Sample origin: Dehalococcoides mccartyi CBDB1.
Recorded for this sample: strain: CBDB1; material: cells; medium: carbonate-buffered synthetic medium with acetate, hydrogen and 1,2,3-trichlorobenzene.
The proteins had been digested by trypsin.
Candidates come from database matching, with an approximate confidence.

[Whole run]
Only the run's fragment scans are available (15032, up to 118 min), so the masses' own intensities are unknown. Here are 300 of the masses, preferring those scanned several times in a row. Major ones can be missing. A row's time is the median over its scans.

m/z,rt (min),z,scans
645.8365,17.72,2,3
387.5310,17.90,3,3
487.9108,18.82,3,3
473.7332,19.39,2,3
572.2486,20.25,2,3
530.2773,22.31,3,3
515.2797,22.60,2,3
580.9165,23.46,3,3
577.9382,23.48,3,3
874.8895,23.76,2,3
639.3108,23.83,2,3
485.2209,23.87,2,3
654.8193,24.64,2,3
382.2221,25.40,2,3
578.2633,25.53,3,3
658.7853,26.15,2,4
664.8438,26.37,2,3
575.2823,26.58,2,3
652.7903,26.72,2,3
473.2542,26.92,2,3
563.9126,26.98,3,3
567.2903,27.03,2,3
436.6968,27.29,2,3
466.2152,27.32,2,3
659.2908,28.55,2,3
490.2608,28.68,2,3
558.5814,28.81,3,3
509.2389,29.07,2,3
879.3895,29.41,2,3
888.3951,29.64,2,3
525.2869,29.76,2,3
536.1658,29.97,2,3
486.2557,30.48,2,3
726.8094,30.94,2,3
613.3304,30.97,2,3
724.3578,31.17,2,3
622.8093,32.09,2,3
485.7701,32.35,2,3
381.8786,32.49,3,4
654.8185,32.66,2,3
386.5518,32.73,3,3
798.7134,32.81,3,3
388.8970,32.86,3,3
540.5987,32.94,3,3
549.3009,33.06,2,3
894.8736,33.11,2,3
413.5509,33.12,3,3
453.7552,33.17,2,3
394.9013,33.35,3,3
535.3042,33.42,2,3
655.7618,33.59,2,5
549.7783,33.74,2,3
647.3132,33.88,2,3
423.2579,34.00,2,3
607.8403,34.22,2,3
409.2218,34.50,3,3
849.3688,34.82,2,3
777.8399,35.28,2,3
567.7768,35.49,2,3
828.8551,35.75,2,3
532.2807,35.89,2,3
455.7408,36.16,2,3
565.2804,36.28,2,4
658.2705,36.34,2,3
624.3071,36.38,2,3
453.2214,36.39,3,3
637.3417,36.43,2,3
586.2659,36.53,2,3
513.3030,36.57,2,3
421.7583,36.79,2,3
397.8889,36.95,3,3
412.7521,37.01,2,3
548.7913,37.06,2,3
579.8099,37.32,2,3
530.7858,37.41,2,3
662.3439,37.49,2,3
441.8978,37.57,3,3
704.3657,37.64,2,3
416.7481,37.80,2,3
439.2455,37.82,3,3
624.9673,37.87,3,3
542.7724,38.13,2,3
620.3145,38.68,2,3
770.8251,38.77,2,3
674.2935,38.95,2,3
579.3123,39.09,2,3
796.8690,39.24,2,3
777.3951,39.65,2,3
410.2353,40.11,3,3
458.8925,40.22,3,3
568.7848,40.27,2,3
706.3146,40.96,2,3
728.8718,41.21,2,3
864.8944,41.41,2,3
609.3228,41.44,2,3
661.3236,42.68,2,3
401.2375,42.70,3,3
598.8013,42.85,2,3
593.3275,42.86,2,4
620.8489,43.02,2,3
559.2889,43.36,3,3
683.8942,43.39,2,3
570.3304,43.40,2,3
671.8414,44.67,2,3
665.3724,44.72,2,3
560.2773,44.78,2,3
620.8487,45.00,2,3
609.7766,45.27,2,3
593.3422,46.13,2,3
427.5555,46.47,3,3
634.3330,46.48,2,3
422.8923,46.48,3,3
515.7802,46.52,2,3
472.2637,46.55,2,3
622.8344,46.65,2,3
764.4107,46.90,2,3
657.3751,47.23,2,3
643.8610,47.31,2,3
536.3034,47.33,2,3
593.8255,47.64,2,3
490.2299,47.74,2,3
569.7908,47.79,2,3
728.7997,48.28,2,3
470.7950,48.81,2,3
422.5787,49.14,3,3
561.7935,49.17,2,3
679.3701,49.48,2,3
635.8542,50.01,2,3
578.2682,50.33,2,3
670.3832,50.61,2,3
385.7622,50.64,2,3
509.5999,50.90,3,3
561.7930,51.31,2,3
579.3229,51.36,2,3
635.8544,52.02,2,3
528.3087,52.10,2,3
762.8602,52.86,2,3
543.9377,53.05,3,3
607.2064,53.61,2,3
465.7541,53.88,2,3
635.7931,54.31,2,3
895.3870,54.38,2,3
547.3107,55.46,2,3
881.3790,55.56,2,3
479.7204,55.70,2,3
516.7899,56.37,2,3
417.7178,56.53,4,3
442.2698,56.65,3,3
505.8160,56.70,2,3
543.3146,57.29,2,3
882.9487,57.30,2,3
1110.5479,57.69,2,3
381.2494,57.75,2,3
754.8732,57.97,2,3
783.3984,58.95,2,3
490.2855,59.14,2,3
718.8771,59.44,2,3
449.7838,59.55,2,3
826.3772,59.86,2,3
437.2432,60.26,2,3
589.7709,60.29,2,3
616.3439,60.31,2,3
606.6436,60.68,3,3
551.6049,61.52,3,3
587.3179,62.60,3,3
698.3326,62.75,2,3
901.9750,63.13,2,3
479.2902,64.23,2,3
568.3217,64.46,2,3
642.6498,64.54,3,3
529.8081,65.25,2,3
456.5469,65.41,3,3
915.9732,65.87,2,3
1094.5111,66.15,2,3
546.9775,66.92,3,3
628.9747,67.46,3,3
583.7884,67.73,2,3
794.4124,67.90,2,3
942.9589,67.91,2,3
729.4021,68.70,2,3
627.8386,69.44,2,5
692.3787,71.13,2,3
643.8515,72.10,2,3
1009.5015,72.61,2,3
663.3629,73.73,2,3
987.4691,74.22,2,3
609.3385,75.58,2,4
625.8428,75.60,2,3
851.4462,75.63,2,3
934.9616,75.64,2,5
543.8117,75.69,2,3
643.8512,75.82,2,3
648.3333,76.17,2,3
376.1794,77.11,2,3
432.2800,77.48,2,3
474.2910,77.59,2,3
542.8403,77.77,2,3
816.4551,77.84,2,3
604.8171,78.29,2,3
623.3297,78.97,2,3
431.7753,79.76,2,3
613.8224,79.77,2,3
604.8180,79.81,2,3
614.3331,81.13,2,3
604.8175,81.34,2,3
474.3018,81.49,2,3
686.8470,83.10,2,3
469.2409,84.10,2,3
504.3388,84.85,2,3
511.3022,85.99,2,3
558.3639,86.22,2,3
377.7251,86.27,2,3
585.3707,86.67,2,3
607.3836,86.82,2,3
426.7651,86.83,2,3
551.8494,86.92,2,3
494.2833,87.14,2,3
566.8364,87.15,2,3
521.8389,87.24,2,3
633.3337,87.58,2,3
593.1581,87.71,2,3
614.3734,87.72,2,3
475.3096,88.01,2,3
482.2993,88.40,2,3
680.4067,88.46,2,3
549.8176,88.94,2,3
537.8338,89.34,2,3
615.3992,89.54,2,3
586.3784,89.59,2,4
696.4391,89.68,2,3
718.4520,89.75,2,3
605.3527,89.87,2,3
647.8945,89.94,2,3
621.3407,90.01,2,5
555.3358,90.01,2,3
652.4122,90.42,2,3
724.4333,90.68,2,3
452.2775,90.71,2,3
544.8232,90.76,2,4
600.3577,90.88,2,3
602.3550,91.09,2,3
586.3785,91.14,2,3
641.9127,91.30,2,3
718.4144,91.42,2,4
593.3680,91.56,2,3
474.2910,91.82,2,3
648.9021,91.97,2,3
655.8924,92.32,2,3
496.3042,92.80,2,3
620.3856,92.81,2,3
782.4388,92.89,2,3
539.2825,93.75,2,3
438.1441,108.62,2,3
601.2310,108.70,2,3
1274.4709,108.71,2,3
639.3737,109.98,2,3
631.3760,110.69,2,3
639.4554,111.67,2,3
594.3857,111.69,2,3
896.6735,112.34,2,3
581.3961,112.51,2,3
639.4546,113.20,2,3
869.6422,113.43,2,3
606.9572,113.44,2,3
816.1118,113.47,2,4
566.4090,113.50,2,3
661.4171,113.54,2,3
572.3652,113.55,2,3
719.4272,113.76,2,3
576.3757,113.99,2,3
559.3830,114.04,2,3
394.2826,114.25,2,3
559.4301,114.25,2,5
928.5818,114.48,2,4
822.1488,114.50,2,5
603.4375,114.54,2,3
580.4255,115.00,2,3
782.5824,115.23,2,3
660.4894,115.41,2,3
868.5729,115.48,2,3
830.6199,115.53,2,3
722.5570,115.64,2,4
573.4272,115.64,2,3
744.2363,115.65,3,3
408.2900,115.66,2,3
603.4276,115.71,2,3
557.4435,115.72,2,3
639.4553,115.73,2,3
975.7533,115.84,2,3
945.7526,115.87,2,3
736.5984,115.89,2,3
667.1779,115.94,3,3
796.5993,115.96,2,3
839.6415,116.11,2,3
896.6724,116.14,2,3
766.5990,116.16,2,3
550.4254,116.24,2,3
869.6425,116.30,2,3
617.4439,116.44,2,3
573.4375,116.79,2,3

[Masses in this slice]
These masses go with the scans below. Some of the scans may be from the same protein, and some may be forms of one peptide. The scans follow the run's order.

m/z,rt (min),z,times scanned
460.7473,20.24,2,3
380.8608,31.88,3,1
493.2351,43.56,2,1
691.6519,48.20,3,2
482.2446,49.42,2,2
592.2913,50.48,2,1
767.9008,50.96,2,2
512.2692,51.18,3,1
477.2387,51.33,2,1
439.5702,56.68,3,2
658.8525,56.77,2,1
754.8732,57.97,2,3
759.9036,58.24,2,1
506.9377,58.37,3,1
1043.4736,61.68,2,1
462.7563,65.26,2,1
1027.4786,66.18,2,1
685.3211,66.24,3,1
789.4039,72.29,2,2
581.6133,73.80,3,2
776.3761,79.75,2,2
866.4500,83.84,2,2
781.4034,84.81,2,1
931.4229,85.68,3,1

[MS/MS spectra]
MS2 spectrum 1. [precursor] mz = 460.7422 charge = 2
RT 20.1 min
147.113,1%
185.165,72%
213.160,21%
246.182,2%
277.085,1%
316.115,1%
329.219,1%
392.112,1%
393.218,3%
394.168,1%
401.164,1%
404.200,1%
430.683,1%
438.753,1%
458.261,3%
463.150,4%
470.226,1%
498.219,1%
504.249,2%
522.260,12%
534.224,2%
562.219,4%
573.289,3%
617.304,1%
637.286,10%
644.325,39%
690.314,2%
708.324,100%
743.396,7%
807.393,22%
Annotated peaks: 147.113 y1 | 185.165 a2 | 213.160 b2 | 246.182 y2 | 277.085 EM[+15.9949] internal | 316.115 ADE internal | 329.219 y3-CH4SO | 392.112 DEM[+15.9949] internal | 393.218 y3 | 404.200 y7++ | 458.261 y4-CH4SO | 463.150 ADEM[+15.9949] internal | 504.249 y4-H2O | 522.260 y4 | 573.289 y5-CH4SO | 637.286 y5 | 644.325 y6-CH4SO | 690.314 y6-H2O | 708.324 y6 | 743.396 y7-CH4SO | 807.393 y7
Candidate: IVADEM[+15.9949]VK
Match confidence: firm
Protein: Ni/Fe hydrogenase large subunit (hupL, A0A916KLL3)

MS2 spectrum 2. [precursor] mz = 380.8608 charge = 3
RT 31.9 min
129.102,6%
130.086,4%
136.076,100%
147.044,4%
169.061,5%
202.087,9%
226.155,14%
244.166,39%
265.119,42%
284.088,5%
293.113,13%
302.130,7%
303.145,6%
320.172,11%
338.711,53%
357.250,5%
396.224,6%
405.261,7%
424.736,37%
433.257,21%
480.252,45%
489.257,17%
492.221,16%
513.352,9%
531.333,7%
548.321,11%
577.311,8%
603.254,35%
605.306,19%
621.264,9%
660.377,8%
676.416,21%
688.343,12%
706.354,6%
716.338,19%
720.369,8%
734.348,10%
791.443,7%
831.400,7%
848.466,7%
Annotated peaks: 129.102 y1-H2O | 130.086 y1-NH3 | 136.076 Y immonium | 226.155 y2-H2O | 244.166 y2 | 265.119 a2 | 293.113 b2 | 320.172 YR internal | 338.711 y5++ | 357.250 y3 | 396.224 y6++ | 424.736 y7++ | 433.257 YRL internal | 480.252 y8-H2O++ | 489.257 y8++ | 492.221 GDYR internal | 513.352 y4 | 676.416 y5 | 791.443 y6 | 848.466 y7
Candidate: YEGDYRLPK
Match confidence: firm
Protein: Ni/Fe hydrogenase large subunit (hupL, A0A916KLL3)

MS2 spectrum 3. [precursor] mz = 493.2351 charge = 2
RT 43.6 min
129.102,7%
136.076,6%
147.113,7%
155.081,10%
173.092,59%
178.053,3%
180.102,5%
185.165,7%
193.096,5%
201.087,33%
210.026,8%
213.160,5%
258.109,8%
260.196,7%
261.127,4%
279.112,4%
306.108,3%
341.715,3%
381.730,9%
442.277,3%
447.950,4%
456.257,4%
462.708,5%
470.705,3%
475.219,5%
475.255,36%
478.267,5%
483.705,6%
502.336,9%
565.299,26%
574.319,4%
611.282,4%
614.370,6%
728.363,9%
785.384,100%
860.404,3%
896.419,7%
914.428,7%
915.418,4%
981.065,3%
Annotated peaks: 129.102 y1-H2O | 136.076 Y immonium | 147.113 y1 | 173.092 a2 | 201.087 b2 | 258.109 b3 | 260.196 y2 | 306.108 SW[+31.9898] internal | 478.267 y3 | 565.299 y4 | 728.363 y5 | 785.384 y6 | 896.419 y7-H2O | 914.428 y7
Candidate: AEGYSW[+31.9898]LK
Match confidence: good
Protein: Ni/Fe hydrogenase large subunit (hupL, A0A916KLL3)

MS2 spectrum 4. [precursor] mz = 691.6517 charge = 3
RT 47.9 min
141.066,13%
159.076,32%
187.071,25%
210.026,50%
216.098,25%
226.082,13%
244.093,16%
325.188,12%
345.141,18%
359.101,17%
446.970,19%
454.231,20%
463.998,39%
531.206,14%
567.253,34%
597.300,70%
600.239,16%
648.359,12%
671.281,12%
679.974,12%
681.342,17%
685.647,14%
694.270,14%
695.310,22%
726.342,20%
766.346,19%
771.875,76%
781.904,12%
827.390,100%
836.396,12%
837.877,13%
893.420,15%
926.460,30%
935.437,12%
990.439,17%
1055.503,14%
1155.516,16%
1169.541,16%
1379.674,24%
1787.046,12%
Annotated peaks: 159.076 a2 | 187.071 b2 | 216.098 TN internal | 226.082 NE-H2O internal | 244.093 NE internal | 325.188 PLN internal | 345.141 ETN internal | 454.231 PLNE internal | 531.206 b5 | 597.300 y5 | 681.342 y12-H2O++ | 685.647 parent-H2O+++ | 694.270 b6 | 726.342 y6 | 771.875 y13++ | 827.390 y7 | 836.396 y14++ | 893.420 y15++ | 926.460 y8 | 935.437 y16-NH3++ | 1055.503 y9 | 1169.541 y10 | 1379.674 y12
Candidate: GETNEYPLNEVTEPDHTK
Match confidence: firm
Protein: Ni/Fe hydrogenase large subunit (hupL, A0A916KLL3)

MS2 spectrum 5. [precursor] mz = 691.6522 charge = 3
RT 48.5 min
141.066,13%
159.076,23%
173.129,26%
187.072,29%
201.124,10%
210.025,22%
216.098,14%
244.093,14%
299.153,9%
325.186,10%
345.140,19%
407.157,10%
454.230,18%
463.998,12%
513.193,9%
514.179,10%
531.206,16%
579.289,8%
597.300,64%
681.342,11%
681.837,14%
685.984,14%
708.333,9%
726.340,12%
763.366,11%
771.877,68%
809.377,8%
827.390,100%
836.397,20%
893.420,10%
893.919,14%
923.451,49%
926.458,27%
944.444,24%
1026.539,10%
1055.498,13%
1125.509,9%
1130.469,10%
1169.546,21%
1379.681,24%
Same precursor as scan 4. Recurring here: scan 4's y7, y8, y9, y10, y12, y13++, y14++ and y15++.
Annotated peaks: 159.076 a2 | 173.129 VT-CO internal | 187.072 b2 | 201.124 VT internal | 216.098 TN internal | 244.093 NE internal | 299.153 y5++ | 325.186 PLN internal | 345.140 ETN internal | 407.157 NEY internal | 454.230 PLNE internal | 513.193 b5-H2O | 514.179 b5-NH3 | 531.206 b5 | 579.289 y5-H2O | 597.300 y5 | 681.342 y12-H2O++ | 681.837 y12-NH3++ | 685.984 parent-NH3+++ | 708.333 y6-H2O | 726.340 y6 | 763.366 y13-NH3++ | 771.877 y13++ | 809.377 y7-H2O | 827.390 y7 | 836.397 y14++ | 893.420 y15++ | 893.919 y15++ 13C | 926.458 y8 | 1055.498 y9 | 1130.469 b10-NH3 | 1169.546 y10 | 1379.681 y12
Candidate: GETNEYPLNEVTEPDHTK
Match confidence: firm
Protein: Ni/Fe hydrogenase large subunit (hupL, A0A916KLL3)

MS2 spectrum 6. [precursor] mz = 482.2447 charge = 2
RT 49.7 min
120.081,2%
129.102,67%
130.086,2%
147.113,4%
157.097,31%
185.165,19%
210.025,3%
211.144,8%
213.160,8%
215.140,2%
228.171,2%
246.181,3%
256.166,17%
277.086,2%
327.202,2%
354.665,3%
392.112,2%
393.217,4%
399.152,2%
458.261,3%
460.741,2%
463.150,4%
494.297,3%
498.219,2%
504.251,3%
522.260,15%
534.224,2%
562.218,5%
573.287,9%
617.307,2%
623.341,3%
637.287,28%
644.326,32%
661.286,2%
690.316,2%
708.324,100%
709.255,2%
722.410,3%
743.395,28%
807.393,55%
Against scan 1, the neutral mass is about 43.00 Da heavier. Shared peaks include that scan's y1, y2, y3, y4, y5, y6 and y7. Shifted by that mass: that scan's b2 to 256.166.
Annotated peaks: 129.102 a1 | 130.086 y1-NH3 | 147.113 y1 | 157.097 b1 | 228.171 a2 | 246.181 y2 | 256.166 b2 | 277.086 EM[+15.9949] internal | 327.202 b3 | 354.665 y6++ | 392.112 DEM[+15.9949] internal | 393.217 y3 | 458.261 y4-CH4SO | 463.150 ADEM[+15.9949] internal | 504.251 y4-H2O | 522.260 y4 | 573.287 y5-CH4SO | 637.287 y5 | 644.326 y6-CH4SO | 690.316 y6-H2O | 708.324 y6 | 743.395 y7-CH4SO | 807.393 y7
Candidate: [+43.0058]-IVADEM[+15.9949]VK
Match confidence: good
Protein: Ni/Fe hydrogenase large subunit (hupL, A0A916KLL3)

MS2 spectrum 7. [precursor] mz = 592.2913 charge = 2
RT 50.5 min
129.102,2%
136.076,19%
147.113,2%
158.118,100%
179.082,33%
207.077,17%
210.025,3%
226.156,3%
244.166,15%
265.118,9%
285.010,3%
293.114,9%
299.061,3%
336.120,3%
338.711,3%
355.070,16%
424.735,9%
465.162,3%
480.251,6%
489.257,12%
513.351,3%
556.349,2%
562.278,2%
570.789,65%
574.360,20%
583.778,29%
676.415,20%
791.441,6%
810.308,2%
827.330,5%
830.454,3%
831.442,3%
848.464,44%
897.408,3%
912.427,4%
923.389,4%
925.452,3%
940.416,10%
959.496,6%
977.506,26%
Relative to scan 2, this peptide measures about 43.01 Da heavier. Shared peaks include that scan's y2, y4, y5, y5++, y6, y7, y7++ and y8++. Moved by the same mass: that scan's b2 to 336.120.
Annotated peaks: 129.102 y1-H2O | 136.076 Y immonium | 147.113 y1 | 179.082 a1 | 207.077 b1 | 226.156 y2-H2O | 244.166 y2 | 336.120 b2 | 338.711 y5++ | 424.735 y7++ | 465.162 EGDY internal | 480.251 y8-H2O++ | 489.257 y8++ | 513.351 y4 | 583.778 parent-NH3++ | 676.415 y5 | 791.441 y6 | 810.308 b6-NH3 | 827.330 b6 | 830.454 y7-H2O | 831.442 y7-NH3 | 848.464 y7 | 912.427 a7 | 923.389 b7-NH3 | 940.416 b7 | 959.496 y8-H2O | 977.506 y8
Candidate: [+43.0058]-YEGDYRLPK
Match confidence: fair
Protein: Ni/Fe hydrogenase large subunit (hupL, A0A916KLL3), if the peptide is right

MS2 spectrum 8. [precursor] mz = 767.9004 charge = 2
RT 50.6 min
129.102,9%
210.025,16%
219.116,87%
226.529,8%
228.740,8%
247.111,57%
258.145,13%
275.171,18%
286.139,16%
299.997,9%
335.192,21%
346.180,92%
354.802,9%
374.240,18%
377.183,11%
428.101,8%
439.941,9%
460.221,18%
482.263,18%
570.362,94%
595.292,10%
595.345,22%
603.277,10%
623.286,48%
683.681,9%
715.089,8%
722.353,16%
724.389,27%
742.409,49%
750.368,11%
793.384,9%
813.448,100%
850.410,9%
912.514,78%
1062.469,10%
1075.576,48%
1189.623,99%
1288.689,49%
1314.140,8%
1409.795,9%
Annotated peaks: 129.102 y1-H2O | 219.116 a2 | 247.111 b2 | 258.145 y2-NH3 | 275.171 y2 | 346.180 b3 | 374.240 y3 | 377.183 VNY internal | 460.221 b4 | 570.362 y5 | 595.292 a5 | 623.286 b5 | 722.353 b6 | 742.409 y7 | 793.384 b7 | 813.448 y8 | 850.410 b8 | 912.514 y9 | 1075.576 y10 | 1189.623 y11 | 1288.689 y12
Candidate: M[+15.9949]VVNYVAGDPVVQK
Match confidence: firm
Protein: Ni/Fe hydrogenase large subunit (hupL, A0A916KLL3)

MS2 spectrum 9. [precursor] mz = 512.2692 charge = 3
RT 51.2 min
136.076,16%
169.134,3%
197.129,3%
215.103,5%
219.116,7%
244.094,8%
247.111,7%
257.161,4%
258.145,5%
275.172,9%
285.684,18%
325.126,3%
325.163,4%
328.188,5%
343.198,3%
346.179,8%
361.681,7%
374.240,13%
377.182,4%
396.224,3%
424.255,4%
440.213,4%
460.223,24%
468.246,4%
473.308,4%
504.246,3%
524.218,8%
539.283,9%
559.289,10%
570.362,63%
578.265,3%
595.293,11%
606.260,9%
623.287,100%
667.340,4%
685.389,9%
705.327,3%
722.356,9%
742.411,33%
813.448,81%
The same neutral mass as scan 8, in a different charge state. The peaks in common include that scan's b4, b5, b6, y2, y3, y5, y7 and y8.
Annotated peaks: 136.076 Y immonium | 169.134 PV-CO internal | 197.129 PV internal | 219.116 a2 | 244.094 AGD internal | 247.111 b2 | 257.161 y2-H2O | 258.145 y2-NH3 | 275.172 y2 | 285.684 y5++ | 343.198 y6++ | 346.179 b3 | 374.240 y3 | 377.182 VNY internal | 396.224 b4-CH4SO | 424.255 PVVQ internal | 460.223 b4 | 473.308 y4 | 559.289 b5-CH4SO | 570.362 y5 | 595.293 a5 | 606.260 b5-NH3 | 623.287 b5 | 685.389 y6 | 705.327 b6-NH3 | 722.356 b6 | 742.411 y7 | 813.448 y8
Candidate: M[+15.9949]VVNYVAGDPVVQK
Match confidence: firm
Protein: Ni/Fe hydrogenase large subunit (hupL, A0A916KLL3)

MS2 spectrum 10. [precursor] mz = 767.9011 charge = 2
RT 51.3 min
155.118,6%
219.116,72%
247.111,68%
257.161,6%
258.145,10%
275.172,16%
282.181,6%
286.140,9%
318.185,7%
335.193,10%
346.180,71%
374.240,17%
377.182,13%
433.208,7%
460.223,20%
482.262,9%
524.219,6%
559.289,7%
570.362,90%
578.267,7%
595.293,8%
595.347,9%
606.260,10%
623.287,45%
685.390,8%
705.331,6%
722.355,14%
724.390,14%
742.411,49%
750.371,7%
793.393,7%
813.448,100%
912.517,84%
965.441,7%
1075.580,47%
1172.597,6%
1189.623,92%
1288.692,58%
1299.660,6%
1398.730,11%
The same precursor as scan 8. Shared peaks include scan 8's y3, y5, y7, y8, y9, y10, y11 and y12.
Annotated peaks: 219.116 a2 | 247.111 b2 | 257.161 y2-H2O | 258.145 y2-NH3 | 275.172 y2 | 282.181 b3-CH4SO | 318.185 a3 | 346.180 b3 | 374.240 y3 | 377.182 VNY internal | 460.223 b4 | 559.289 b5-CH4SO | 570.362 y5 | 595.293 a5 | 606.260 b5-NH3 | 623.287 b5 | 685.390 y6 | 705.331 b6-NH3 | 722.355 b6 | 742.411 y7 | 793.393 b7 | 813.448 y8 | 912.517 y9 | 965.441 b9 | 1075.580 y10 | 1172.597 y11-NH3 | 1189.623 y11 | 1288.692 y12
Candidate: M[+15.9949]VVNYVAGDPVVQK
Match confidence: firm
Protein: Ni/Fe hydrogenase large subunit (hupL, A0A916KLL3)

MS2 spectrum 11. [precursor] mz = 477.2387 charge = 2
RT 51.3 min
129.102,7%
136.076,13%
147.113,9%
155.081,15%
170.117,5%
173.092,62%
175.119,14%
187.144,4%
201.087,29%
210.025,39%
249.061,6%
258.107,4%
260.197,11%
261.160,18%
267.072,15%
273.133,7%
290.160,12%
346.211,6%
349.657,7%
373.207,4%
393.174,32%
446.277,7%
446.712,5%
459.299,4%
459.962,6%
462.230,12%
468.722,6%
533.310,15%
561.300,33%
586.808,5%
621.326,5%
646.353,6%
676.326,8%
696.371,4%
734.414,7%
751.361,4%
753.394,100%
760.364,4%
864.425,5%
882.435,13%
Compared with scan 3, the neutral mass is about 31.99 Da lighter. The peaks in common include scan 3's b2, b3, y1 and y2. Shifted by that mass: that scan's y3 to 446.277, y4 to 533.310, y5 to 696.371, y6 to 753.394, y7 to 882.435.
Annotated peaks: 129.102 y1-H2O | 136.076 Y immonium | 147.113 y1 | 173.092 a2 | 201.087 b2 | 258.107 b3 | 260.197 y2 | 446.277 y3 | 533.310 y4 | 696.371 y5 | 753.394 y6 | 864.425 y7-H2O | 882.435 y7
Candidate: AEGYSWLK
Match confidence: firm
Protein: Ni/Fe hydrogenase large subunit (hupL, A0A916KLL3)

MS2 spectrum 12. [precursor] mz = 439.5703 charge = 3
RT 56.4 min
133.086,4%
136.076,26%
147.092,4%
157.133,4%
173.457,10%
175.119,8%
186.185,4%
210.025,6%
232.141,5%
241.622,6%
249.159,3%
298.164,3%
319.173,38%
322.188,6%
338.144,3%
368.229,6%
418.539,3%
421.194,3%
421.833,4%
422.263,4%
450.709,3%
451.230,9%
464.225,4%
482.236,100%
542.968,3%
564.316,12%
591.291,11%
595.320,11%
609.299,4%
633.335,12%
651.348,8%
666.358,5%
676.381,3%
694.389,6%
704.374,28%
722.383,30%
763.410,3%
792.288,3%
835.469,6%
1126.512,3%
Annotated peaks: 136.076 Y immonium | 157.133 a2 | 175.119 y1 | 232.141 y2 | 241.622 y4++ | 298.164 y5++ | 319.173 y3 | 322.188 b3 | 338.144 AHE internal | 451.230 b4 | 464.225 y4-H2O | 482.236 y4 | 564.316 b5 | 595.320 y5 | 633.335 b6-H2O | 651.348 b6 | 666.358 y6 | 694.389 a7 | 704.374 b7-H2O | 722.383 b7 | 835.469 b8
Candidate: LAHELSAIYSGR
Match confidence: firm
Protein: Ni/Fe hydrogenase large subunit (hupL, A0A916KLL3)

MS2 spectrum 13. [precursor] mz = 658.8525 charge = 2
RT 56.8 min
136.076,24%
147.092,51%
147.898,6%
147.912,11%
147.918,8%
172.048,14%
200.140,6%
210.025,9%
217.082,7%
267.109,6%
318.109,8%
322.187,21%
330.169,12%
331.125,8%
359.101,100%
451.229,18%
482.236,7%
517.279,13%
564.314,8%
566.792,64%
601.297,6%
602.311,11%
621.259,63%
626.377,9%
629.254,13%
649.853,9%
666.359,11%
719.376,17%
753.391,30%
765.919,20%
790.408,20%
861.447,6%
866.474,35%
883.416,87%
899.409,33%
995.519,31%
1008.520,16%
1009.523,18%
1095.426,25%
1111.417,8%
The same neutral mass as scan 12, in a different charge state and at about the same time. The peaks in common include scan 12's b3, b4, b5, y4 and y6.
Annotated peaks: 136.076 Y immonium | 322.187 b3 | 330.169 ELS internal | 451.229 b4 | 482.236 y4 | 564.314 b5 | 566.792 y10++ | 602.311 y11++ | 649.853 parent-H2O++ | 666.359 y6 | 753.391 y7 | 866.474 y8 | 995.519 y9
Candidate: LAHELSAIYSGR
Match confidence: firm
Protein: Ni/Fe hydrogenase large subunit (hupL, A0A916KLL3)

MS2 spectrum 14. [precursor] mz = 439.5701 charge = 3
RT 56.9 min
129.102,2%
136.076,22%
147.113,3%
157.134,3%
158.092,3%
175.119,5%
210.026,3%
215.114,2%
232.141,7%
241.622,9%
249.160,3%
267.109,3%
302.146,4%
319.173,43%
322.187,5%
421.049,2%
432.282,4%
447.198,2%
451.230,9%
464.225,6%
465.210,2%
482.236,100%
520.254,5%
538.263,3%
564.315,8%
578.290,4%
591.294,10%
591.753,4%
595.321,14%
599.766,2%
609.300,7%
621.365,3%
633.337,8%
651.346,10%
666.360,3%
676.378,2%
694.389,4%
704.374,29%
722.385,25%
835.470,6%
Same precursor as scan 12. The peaks in common include that scan's b8, y1, y2, y3, y4, y4++, y5 and y6.
Annotated peaks: 136.076 Y immonium | 157.134 a2 | 158.092 y1-NH3 | 175.119 y1 | 215.114 y2-NH3 | 232.141 y2 | 241.622 y4++ | 267.109 HE internal | 302.146 y3-NH3 | 319.173 y3 | 322.187 b3 | 451.230 b4 | 464.225 y4-H2O | 465.210 y4-NH3 | 482.236 y4 | 564.315 b5 | 578.290 y5-NH3 | 595.321 y5 | 633.337 b6-H2O | 651.346 b6 | 666.360 y6 | 694.389 a7 | 704.374 b7-H2O | 722.385 b7 | 835.470 b8
Candidate: LAHELSAIYSGR
Match confidence: firm
Protein: Ni/Fe hydrogenase large subunit (hupL, A0A916KLL3)

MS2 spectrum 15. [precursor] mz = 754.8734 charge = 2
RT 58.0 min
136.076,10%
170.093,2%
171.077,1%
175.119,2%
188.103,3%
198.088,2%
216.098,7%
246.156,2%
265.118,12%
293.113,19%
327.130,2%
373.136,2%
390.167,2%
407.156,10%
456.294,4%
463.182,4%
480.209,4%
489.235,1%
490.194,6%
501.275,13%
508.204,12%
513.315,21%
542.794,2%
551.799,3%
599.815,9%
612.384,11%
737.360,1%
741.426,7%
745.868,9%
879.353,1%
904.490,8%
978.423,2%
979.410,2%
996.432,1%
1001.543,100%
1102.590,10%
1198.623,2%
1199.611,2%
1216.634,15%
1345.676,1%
Annotated peaks: 136.076 Y immonium | 175.119 y1 | 188.103 NT-CO internal | 198.088 NT-H2O internal | 216.098 NT internal | 246.156 y2 | 265.118 a2 | 293.113 b2 | 390.167 PYE internal | 407.156 b3 | 456.294 y4 | 480.209 a4 | 489.235 PYEV internal | 490.194 b4-H2O | 501.275 y9++ | 508.204 b4 | 513.315 y5 | 542.794 y10-H2O++ | 551.799 y10++ | 599.815 y11-H2O++ | 612.384 y6 | 741.426 y7 | 745.868 parent-H2O++ | 879.353 b7-H2O | 904.490 y8 | 978.423 b8-H2O | 979.410 b8-NH3 | 996.432 b8 | 1001.543 y9 | 1102.590 y10 | 1198.623 y11-H2O | 1199.611 y11-NH3 | 1216.634 y11 | 1345.676 y12
Candidate: YENTPYEVGPLAR
Match confidence: firm
Protein: Ni/Fe hydrogenase large subunit (hupL, A0A916KLL3)

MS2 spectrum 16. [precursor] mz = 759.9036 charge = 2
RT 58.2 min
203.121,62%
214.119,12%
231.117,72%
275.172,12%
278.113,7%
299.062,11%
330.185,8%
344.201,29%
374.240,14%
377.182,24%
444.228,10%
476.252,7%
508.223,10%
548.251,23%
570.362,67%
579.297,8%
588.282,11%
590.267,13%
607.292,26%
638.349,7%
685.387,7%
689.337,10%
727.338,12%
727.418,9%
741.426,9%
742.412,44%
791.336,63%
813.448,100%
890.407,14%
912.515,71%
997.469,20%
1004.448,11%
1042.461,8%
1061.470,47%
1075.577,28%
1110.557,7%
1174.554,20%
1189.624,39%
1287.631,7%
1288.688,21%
Relative to scan 9, this peptide measures about 15.99 Da lighter. Shared peaks include that scan's y2, y3, y5, y6, y7 and y8. Shifted by that mass: that scan's b2 to 231.117, b3 to 330.185, b4 to 444.228, b5 to 607.292.
Annotated peaks: 203.121 a2 | 214.119 VN internal | 231.117 b2 | 275.172 y2 | 278.113 NY internal | 330.185 b3 | 374.240 y3 | 377.182 VNY internal | 444.228 b4 | 476.252 VVNY internal | 570.362 y5 | 579.297 a5 | 590.267 b5-NH3 | 607.292 b5 | 685.387 y6 | 689.337 b6-NH3 | 742.412 y7 | 813.448 y8 | 912.515 y9 | 1075.577 y10 | 1189.624 y11 | 1288.688 y12
Candidate: MVVNYVAGDPVVQK
Match confidence: firm
Protein: Ni/Fe hydrogenase large subunit (hupL, A0A916KLL3)
Likely also present: VMIIGNVGGEPEM[+15.9949]R (2+), giving 344.201 b3 | 548.251 y4 | 727.418 b7 | 791.336 y7 | 890.407 y8 | 1004.448 y9 | 1061.470 y10 | 1174.554 y11 | 1287.631 y12

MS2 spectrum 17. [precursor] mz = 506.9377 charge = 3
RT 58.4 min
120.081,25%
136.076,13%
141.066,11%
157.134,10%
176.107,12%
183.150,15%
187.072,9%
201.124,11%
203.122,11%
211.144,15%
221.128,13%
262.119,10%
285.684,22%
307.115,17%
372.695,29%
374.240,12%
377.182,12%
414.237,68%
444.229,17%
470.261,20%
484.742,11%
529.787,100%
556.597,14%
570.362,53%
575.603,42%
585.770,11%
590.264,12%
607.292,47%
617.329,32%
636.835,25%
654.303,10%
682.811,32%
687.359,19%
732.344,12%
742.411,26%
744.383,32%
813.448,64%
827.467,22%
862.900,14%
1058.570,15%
The same neutral mass as scan 16, at another charge and at about the same time. Shared peaks include scan 16's b4, b5, y3, y5, y7 and y8.
Annotated peaks: 136.076 Y immonium | 203.122 a2 | 285.684 y5++ | 374.240 y3 | 377.182 VNY internal | 444.229 b4 | 570.362 y5 | 590.264 b5-NH3 | 607.292 b5 | 742.411 y7 | 813.448 y8
Candidate: MVVNYVAGDPVVQK
Match confidence: good
Protein: Ni/Fe hydrogenase large subunit (hupL, A0A916KLL3)

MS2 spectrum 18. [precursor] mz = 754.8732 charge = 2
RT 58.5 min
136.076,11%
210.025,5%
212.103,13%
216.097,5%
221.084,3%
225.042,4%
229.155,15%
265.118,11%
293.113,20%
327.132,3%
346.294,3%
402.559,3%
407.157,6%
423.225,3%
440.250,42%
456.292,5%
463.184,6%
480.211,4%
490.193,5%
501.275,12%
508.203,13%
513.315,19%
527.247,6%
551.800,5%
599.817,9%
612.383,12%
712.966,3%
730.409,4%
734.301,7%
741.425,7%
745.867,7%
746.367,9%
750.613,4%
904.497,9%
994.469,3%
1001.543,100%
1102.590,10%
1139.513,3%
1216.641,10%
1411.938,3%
The same precursor as scan 15. Shared peaks include that scan's y6, y7, y8, y9, y9++, y10, y10++ and y11.
Annotated peaks: 136.076 Y immonium | 216.097 NT internal | 265.118 a2 | 293.113 b2 | 407.157 b3 | 456.292 y4 | 480.211 a4 | 490.193 b4-H2O | 501.275 y9++ | 508.203 b4 | 513.315 y5 | 551.800 y10++ | 599.817 y11-H2O++ | 612.383 y6 | 741.425 y7 | 745.867 parent-H2O++ | 746.367 parent-H2O++ 13C | 904.497 y8 | 1001.543 y9 | 1102.590 y10 | 1216.641 y11
Candidate: YENTPYEVGPLAR
Match confidence: firm
Protein: Ni/Fe hydrogenase large subunit (hupL, A0A916KLL3)

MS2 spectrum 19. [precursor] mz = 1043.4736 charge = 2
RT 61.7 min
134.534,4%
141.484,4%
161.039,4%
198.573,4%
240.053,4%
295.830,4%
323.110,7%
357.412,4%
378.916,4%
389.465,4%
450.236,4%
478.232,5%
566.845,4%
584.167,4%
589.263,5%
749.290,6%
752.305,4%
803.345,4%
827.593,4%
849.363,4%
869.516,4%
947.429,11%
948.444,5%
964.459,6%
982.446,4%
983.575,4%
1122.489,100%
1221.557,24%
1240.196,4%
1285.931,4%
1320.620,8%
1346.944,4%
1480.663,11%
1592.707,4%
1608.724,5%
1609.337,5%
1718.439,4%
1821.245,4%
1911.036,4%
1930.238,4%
Annotated peaks: 450.236 a4 | 478.232 b4 | 589.263 b5-NH3 | 749.290 b6-NH3 | 947.429 b8-NH3 | 964.459 b8 | 1122.489 y9 | 1221.557 y10 | 1320.620 y11 | 1480.663 y12 | 1608.724 y13
Candidate: ISNYQC[+57.0215]VVPTTW[+31.9898]NC[+57.0215]SPK
Match confidence: speculative
Protein: Ni/Fe hydrogenase large subunit (hupL, A0A916KLL3), if the peptide is right

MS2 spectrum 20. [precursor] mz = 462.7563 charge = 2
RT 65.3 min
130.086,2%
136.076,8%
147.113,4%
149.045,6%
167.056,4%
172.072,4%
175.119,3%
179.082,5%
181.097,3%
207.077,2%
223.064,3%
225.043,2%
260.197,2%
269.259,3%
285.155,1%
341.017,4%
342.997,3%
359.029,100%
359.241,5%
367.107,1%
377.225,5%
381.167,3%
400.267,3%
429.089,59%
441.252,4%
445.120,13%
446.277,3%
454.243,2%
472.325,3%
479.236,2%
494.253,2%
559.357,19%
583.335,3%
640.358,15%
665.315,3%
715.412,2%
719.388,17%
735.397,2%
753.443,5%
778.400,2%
Annotated peaks: 130.086 y1-NH3 | 147.113 y1 | 172.072 b2 | 260.197 y2 | 285.155 b3 | 377.225 y6++ | 446.277 y3 | 454.243 parent-NH3++ | 479.236 b5 | 583.335 y4 | 640.358 y5 | 665.315 b6 | 753.443 y6 | 778.400 b7
Candidate: [+43.0058]-GALGHWIK
Match confidence: fair
Protein: Ni/Fe hydrogenase large subunit (hupL, A0A916KLL3), if the peptide is right

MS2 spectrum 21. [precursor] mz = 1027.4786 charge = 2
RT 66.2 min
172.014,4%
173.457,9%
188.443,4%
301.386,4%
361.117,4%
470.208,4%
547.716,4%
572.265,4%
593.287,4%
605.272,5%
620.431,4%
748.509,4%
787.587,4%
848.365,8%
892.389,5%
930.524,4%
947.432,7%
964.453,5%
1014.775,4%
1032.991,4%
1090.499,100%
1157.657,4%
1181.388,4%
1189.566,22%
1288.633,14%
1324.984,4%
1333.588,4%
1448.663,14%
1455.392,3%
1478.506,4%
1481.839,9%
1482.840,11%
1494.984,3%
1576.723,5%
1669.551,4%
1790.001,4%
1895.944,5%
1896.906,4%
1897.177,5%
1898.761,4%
Annotated peaks: 605.272 y5 | 848.365 b7-NH3 | 892.389 y7 | 947.432 b8-NH3 | 964.453 b8 | 1090.499 y9 | 1189.566 y10 | 1288.633 y11 | 1448.663 y12 | 1576.723 y13
Candidate: ISNYQC[+57.0215]VVPTTWNC[+57.0215]SPK
Match confidence: good
Protein: Ni/Fe hydrogenase large subunit (hupL, A0A916KLL3)

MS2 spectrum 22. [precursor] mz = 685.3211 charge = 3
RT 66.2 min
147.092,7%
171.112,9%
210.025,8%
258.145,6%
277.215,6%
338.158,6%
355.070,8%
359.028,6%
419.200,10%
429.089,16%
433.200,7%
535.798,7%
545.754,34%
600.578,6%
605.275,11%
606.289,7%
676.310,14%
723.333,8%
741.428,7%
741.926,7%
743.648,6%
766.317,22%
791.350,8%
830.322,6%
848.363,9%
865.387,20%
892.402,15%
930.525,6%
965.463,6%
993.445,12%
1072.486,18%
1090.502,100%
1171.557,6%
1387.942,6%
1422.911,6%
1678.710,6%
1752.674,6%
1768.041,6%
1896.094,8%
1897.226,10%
Same neutral mass as scan 21, at another charge and at about the same time. Shared peaks include scan 21's y5, y7 and y9.
Annotated peaks: 545.754 y9++ | 605.275 y5 | 606.289 b5 | 766.317 b6 | 791.350 y6 | 848.363 b7-NH3 | 865.387 b7 | 892.402 y7 | 993.445 y8 | 1072.486 y9-H2O | 1090.502 y9 | 1171.557 y10-H2O
Candidate: ISNYQC[+57.0215]VVPTTWNC[+57.0215]SPK
Match confidence: firm
Protein: Ni/Fe hydrogenase large subunit (hupL, A0A916KLL3)

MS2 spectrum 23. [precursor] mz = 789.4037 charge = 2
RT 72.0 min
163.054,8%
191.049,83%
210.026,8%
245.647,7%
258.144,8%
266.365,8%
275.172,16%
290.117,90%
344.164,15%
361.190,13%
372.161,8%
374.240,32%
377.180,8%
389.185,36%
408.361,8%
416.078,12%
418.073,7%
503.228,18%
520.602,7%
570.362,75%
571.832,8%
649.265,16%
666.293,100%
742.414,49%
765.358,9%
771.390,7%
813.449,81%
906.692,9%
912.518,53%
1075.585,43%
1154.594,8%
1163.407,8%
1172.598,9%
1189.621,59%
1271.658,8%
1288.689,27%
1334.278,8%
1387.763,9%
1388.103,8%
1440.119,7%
Against scan 10, this peptide measures about 43.01 Da heavier. Recurring here: that scan's y3, y5, y7, y8, y9, y10, y11 and y12. Shifted by that mass: scan 10's b2 to 290.117, b3 to 389.185, b4 to 503.228, b5 to 666.293, b6 to 765.358.
Annotated peaks: 163.054 a1 | 191.049 b1 | 258.144 y2-NH3 | 275.172 y2 | 290.117 b2 | 361.190 a3 | 374.240 y3 | 377.180 VNY internal | 389.185 b3 | 503.228 b4 | 570.362 y5 | 649.265 b5-NH3 | 666.293 b5 | 742.414 y7 | 765.358 b6 | 813.449 y8 | 912.518 y9 | 1075.585 y10 | 1172.598 y11-NH3 | 1189.621 y11 | 1271.658 y12-NH3 | 1288.689 y12 | 1387.763 y13
Candidate: [+43.0058]-M[+15.9949]VVNYVAGDPVVQK
Match confidence: good
Protein: Ni/Fe hydrogenase large subunit (hupL, A0A916KLL3)

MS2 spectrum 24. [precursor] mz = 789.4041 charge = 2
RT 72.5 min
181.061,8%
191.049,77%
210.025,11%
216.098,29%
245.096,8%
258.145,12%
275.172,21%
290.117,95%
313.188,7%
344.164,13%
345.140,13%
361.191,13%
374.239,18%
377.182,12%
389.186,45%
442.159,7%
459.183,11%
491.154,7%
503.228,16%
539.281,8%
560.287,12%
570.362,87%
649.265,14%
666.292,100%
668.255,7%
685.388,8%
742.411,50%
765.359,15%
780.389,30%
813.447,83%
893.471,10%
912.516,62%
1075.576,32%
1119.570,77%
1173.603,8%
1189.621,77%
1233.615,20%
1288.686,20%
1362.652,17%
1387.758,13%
The same precursor as scan 23. Shared peaks include scan 23's y5, y7, y8, y9, y10, y11, y12 and y13.
Annotated peaks: 191.049 b1 | 258.145 y2-NH3 | 275.172 y2 | 290.117 b2 | 313.188 VVN internal | 361.191 a3 | 374.239 y3 | 377.182 VNY internal | 389.186 b3 | 503.228 b4 | 570.362 y5 | 649.265 b5-NH3 | 666.292 b5 | 685.388 y6 | 742.411 y7 | 765.359 b6 | 813.447 y8 | 912.516 y9 | 1075.576 y10 | 1189.621 y11 | 1288.686 y12 | 1387.758 y13
Candidate: [+43.0058]-M[+15.9949]VVNYVAGDPVVQK
Match confidence: good
Protein: Ni/Fe hydrogenase large subunit (hupL, A0A916KLL3)

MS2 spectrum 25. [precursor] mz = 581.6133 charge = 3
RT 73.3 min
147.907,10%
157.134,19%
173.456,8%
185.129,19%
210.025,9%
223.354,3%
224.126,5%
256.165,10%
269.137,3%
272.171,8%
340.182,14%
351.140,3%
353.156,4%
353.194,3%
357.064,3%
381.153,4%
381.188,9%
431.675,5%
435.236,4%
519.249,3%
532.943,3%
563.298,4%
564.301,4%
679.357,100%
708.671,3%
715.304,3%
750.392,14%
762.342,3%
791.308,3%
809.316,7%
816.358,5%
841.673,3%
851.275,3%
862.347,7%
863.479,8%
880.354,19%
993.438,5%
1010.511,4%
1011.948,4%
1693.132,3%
Annotated peaks: 157.134 a2 | 185.129 b2 | 256.165 b3 | 272.171 y2 | 340.182 y5++ | 435.236 y3 | 679.357 y5 | 715.304 b8-H2O | 750.392 y6 | 816.358 b9-CH4SO | 862.347 b9-H2O | 863.479 y7 | 880.354 b9 | 993.438 b10 | 1010.511 y8
Candidate: ALAAGDM[+15.9949]SM[+15.9949]LAPFYPR
Match confidence: firm
Protein: Ni/Fe hydrogenase large subunit (hupL, A0A916KLL3)

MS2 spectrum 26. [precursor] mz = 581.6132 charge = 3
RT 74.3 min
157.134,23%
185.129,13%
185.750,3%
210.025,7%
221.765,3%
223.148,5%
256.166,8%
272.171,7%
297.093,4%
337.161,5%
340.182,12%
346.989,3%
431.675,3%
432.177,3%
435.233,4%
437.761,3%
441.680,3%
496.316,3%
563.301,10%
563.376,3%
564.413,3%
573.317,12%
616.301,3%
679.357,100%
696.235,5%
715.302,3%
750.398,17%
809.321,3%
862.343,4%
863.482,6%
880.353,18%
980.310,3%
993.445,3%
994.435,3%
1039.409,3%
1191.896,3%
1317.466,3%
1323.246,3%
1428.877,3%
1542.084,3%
The same precursor as scan 25. The peaks in common include that scan's b9, b10, y2, y3, y5, y5++, y6 and y7.
Annotated peaks: 157.134 a2 | 185.129 b2 | 256.166 b3 | 272.171 y2 | 340.182 y5++ | 435.233 y3 | 679.357 y5 | 715.302 b8-H2O | 750.398 y6 | 862.343 b9-H2O | 863.482 y7 | 880.353 b9 | 993.445 b10
Candidate: ALAAGDM[+15.9949]SM[+15.9949]LAPFYPR
Match confidence: good
Protein: Ni/Fe hydrogenase large subunit (hupL, A0A916KLL3)

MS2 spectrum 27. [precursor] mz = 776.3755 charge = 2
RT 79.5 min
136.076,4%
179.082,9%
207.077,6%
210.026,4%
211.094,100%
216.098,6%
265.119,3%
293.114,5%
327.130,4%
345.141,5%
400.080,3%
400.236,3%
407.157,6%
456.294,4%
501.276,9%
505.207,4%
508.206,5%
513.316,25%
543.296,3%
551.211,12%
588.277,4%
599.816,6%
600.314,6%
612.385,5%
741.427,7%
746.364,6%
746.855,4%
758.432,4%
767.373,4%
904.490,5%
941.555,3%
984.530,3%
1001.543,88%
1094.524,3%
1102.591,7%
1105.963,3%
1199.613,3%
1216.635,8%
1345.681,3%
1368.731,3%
Relative to scan 15, the neutral mass is about 43.00 Da heavier. Shared peaks include that scan's y6, y7, y8, y9, y9++, y10, y11 and y12. Shifted by that mass: scan 15's b4 to 551.211.
Annotated peaks: 136.076 Y immonium | 179.082 a1 | 207.077 b1 | 216.098 NT internal | 265.119 YE-CO internal | 293.114 YE internal | 327.130 ENT-H2O internal | 345.141 ENT internal | 456.294 y4 | 501.276 y9++ | 513.316 y5 | 551.211 b4 | 599.816 y11-H2O++ | 600.314 y11-NH3++ | 612.385 y6 | 741.427 y7 | 767.373 parent-H2O++ | 904.490 y8 | 1001.543 y9 | 1102.591 y10 | 1199.613 y11-NH3 | 1216.635 y11 | 1345.681 y12
Candidate: [+43.0058]-YENTPYEVGPLAR
Match confidence: good
Protein: Ni/Fe hydrogenase large subunit (hupL, A0A916KLL3)

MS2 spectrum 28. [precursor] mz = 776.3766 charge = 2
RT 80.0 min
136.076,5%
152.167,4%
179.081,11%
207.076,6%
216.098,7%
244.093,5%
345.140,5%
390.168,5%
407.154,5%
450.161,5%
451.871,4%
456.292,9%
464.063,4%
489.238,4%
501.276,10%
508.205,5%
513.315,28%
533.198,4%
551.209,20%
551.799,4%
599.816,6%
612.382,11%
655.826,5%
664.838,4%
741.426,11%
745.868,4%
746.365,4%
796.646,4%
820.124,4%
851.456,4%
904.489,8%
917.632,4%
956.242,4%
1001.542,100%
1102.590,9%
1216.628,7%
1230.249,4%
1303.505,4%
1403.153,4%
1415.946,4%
Same precursor as scan 27. Shared peaks include scan 27's y5, y6, y7, y8, y9, y9++, y10 and y11.
Annotated peaks: 136.076 Y immonium | 179.081 a1 | 207.076 b1 | 216.098 NT internal | 244.093 EN internal | 345.140 ENT internal | 390.168 PYE internal | 450.161 b3 | 456.292 y4 | 489.238 PYEV internal | 501.276 y9++ | 513.315 y5 | 533.198 b4-H2O | 551.209 b4 | 551.799 y10++ | 599.816 y11-H2O++ | 612.382 y6 | 741.426 y7 | 904.489 y8 | 1001.542 y9 | 1102.590 y10 | 1216.628 y11
Candidate: [+43.0058]-YENTPYEVGPLAR
Match confidence: good
Protein: Ni/Fe hydrogenase large subunit (hupL, A0A916KLL3)

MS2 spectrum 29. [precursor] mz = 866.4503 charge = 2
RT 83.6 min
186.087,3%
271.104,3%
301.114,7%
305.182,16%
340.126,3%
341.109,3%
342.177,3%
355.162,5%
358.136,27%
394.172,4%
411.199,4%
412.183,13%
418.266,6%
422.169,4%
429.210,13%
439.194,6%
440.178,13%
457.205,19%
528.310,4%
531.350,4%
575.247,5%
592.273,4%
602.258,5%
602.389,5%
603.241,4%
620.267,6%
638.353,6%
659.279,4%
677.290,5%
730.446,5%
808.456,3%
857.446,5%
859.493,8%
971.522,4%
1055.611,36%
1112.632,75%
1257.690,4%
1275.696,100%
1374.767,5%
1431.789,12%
Annotated peaks: 186.087 GQ internal | 301.114 b3 | 305.182 y3 | 340.126 b4-H2O | 341.109 b4-NH3 | 342.177 GQGV internal | 358.136 b4 | 418.266 y4 | 429.210 a5 | 439.194 b5-H2O | 440.178 b5-NH3 | 457.205 b5 | 528.310 y10++ | 531.350 y5 | 592.273 a6 | 602.258 b6-H2O | 602.389 y6 | 603.241 b6-NH3 | 620.267 b6 | 638.353 y12++ | 659.279 b7-H2O | 677.290 b7 | 730.446 y7 | 857.446 parent-H2O++ | 859.493 y8 | 1055.611 y10 | 1112.632 y11 | 1257.690 y12-H2O | 1275.696 y12 | 1374.767 y13 | 1431.789 y14
Candidate: DGQGVYGPVEQALIGTK
Match confidence: firm
Protein: Ni/Fe hydrogenase large subunit (hupL, A0A916KLL3)

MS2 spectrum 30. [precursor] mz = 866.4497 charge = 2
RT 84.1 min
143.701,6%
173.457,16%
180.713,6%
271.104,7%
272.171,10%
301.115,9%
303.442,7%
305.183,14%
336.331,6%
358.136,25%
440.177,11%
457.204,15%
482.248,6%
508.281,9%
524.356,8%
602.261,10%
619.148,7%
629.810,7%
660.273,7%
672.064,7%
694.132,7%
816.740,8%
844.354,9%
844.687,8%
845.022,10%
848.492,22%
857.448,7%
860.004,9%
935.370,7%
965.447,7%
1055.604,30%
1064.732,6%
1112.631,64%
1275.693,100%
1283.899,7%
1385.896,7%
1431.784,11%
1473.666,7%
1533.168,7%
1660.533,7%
The same precursor as scan 29. Shared peaks include that scan's b3, b4, b5, y3, y10, y11, y12 and y14.
Annotated peaks: 301.115 b3 | 305.183 y3 | 358.136 b4 | 440.177 b5-NH3 | 457.204 b5 | 602.261 b6-H2O | 857.448 parent-H2O++ | 1055.604 y10 | 1112.631 y11 | 1275.693 y12 | 1431.784 y14
Candidate: DGQGVYGPVEQALIGTK
Match confidence: good
Protein: Ni/Fe hydrogenase large subunit (hupL, A0A916KLL3)

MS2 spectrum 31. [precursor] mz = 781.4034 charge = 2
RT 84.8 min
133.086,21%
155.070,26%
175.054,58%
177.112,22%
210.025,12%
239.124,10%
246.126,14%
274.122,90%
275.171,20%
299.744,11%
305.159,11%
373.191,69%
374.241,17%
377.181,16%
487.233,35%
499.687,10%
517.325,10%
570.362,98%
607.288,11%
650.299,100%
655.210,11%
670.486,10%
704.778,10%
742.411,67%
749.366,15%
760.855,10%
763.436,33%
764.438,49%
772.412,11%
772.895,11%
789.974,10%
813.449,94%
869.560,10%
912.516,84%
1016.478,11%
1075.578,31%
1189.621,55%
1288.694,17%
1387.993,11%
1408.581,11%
Relative to scan 23, the neutral mass is about 16.00 Da lighter. Shared peaks include scan 23's y3, y5, y7, y8, y9, y10, y11 and y12. Moved by the same mass: that scan's b1 to 175.054, b2 to 274.122, b3 to 373.191, b4 to 487.233, b5 to 650.299.
Annotated peaks: 175.054 b1 | 246.126 a2 | 274.122 b2 | 275.171 y2 | 373.191 b3 | 374.241 y3 | 377.181 VNY internal | 487.233 b4 | 570.362 y5 | 650.299 b5 | 742.411 y7 | 749.366 b6 | 772.895 parent-NH3++ | 813.449 y8 | 912.516 y9 | 1075.578 y10 | 1189.621 y11 | 1288.694 y12
Candidate: [+43.0058]-MVVNYVAGDPVVQK
Match confidence: good
Protein: Ni/Fe hydrogenase large subunit (hupL, A0A916KLL3)

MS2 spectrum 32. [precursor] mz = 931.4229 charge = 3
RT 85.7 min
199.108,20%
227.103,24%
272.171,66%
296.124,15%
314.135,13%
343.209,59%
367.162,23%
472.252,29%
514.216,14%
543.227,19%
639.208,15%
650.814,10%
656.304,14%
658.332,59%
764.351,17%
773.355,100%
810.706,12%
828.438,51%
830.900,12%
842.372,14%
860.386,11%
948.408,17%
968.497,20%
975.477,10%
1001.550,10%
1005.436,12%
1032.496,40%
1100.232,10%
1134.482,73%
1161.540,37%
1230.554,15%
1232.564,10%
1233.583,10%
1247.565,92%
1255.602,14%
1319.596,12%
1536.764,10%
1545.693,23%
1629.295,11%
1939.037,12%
Annotated peaks: 199.108 EP-CO internal | 227.103 EP internal | 272.171 y2 | 296.124 PES-H2O internal | 314.135 PES internal | 343.209 y3 | 472.252 y4 | 514.216 PESAE internal | 543.227 PVC[+57.0215]AD internal | 656.304 b6 | 658.332 y5 | 764.351 y14-H2O++ | 773.355 y14++ | 828.438 y7 | 842.372 b8 | 968.497 y9-CH4SO | 975.477 y8 | 1005.436 b9 | 1032.496 y9 | 1134.482 b10 | 1161.540 y10 | 1232.564 y11 | 1247.565 b11 | 1255.602 y12-CH4SO | 1319.596 y12 | 1545.693 y14
Candidate: IGEPVC[+57.0215]ADYEIPESAEGM[+15.9949]GLWEAPR
Match confidence: firm
Protein: Ni/Fe hydrogenase large subunit (hupL, A0A916KLL3)

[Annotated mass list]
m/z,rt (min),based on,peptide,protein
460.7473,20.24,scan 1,IVADEM[+15.9949]VK,hupL
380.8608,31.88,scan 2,YEGDYRLPK,hupL
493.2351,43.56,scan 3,AEGYSW[+31.9898]LK,hupL
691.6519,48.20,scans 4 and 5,GETNEYPLNEVTEPDHTK,hupL
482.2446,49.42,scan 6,[+43.0058]-IVADEM[+15.9949]VK,hupL
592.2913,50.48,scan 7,[+43.0058]-YEGDYRLPK (uncertain),"hupL, if the peptide is right"
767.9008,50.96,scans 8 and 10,M[+15.9949]VVNYVAGDPVVQK,hupL
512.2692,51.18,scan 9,M[+15.9949]VVNYVAGDPVVQK,hupL
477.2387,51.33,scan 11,AEGYSWLK,hupL
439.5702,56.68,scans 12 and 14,LAHELSAIYSGR,hupL
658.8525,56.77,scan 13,LAHELSAIYSGR,hupL
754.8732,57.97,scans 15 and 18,YENTPYEVGPLAR,hupL
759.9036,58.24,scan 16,MVVNYVAGDPVVQK,hupL
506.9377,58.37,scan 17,MVVNYVAGDPVVQK,hupL
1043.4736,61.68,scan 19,ISNYQC[+57.0215]VVPTTW[+31.9898]NC[+57.0215]SPK (only a guess),"hupL, if the peptide is right"
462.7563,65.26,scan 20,[+43.0058]-GALGHWIK (uncertain),"hupL, if the peptide is right"
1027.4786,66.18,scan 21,ISNYQC[+57.0215]VVPTTWNC[+57.0215]SPK,hupL
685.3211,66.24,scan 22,ISNYQC[+57.0215]VVPTTWNC[+57.0215]SPK,hupL
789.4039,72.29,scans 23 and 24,[+43.0058]-M[+15.9949]VVNYVAGDPVVQK,hupL
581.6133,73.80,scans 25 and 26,ALAAGDM[+15.9949]SM[+15.9949]LAPFYPR,hupL
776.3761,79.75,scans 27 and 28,[+43.0058]-YENTPYEVGPLAR,hupL
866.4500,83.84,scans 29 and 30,DGQGVYGPVEQALIGTK,hupL
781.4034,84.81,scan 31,[+43.0058]-MVVNYVAGDPVVQK,hupL
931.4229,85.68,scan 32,IGEPVC[+57.0215]ADYEIPESAEGM[+15.9949]GLWEAPR,hupL

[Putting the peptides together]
- Scans 1, 2, 3, 4, 5, 6, 8, 9, 10, 11, 12, 13, 14, 15, 16, 17, 18, 21, 22, 23, 24, 25, 26, 27, 28, 29, 30, 31 and 32: 11 peptides of Ni/Fe hydrogenase large subunit (hupL, A0A916KLL3). These scans cover residues 143-167, 186-197, 313-338, 342-368, 400-407, 414-438 and 452-485 of its 526 residues. Scans 7, 19 and 20 may belong here too.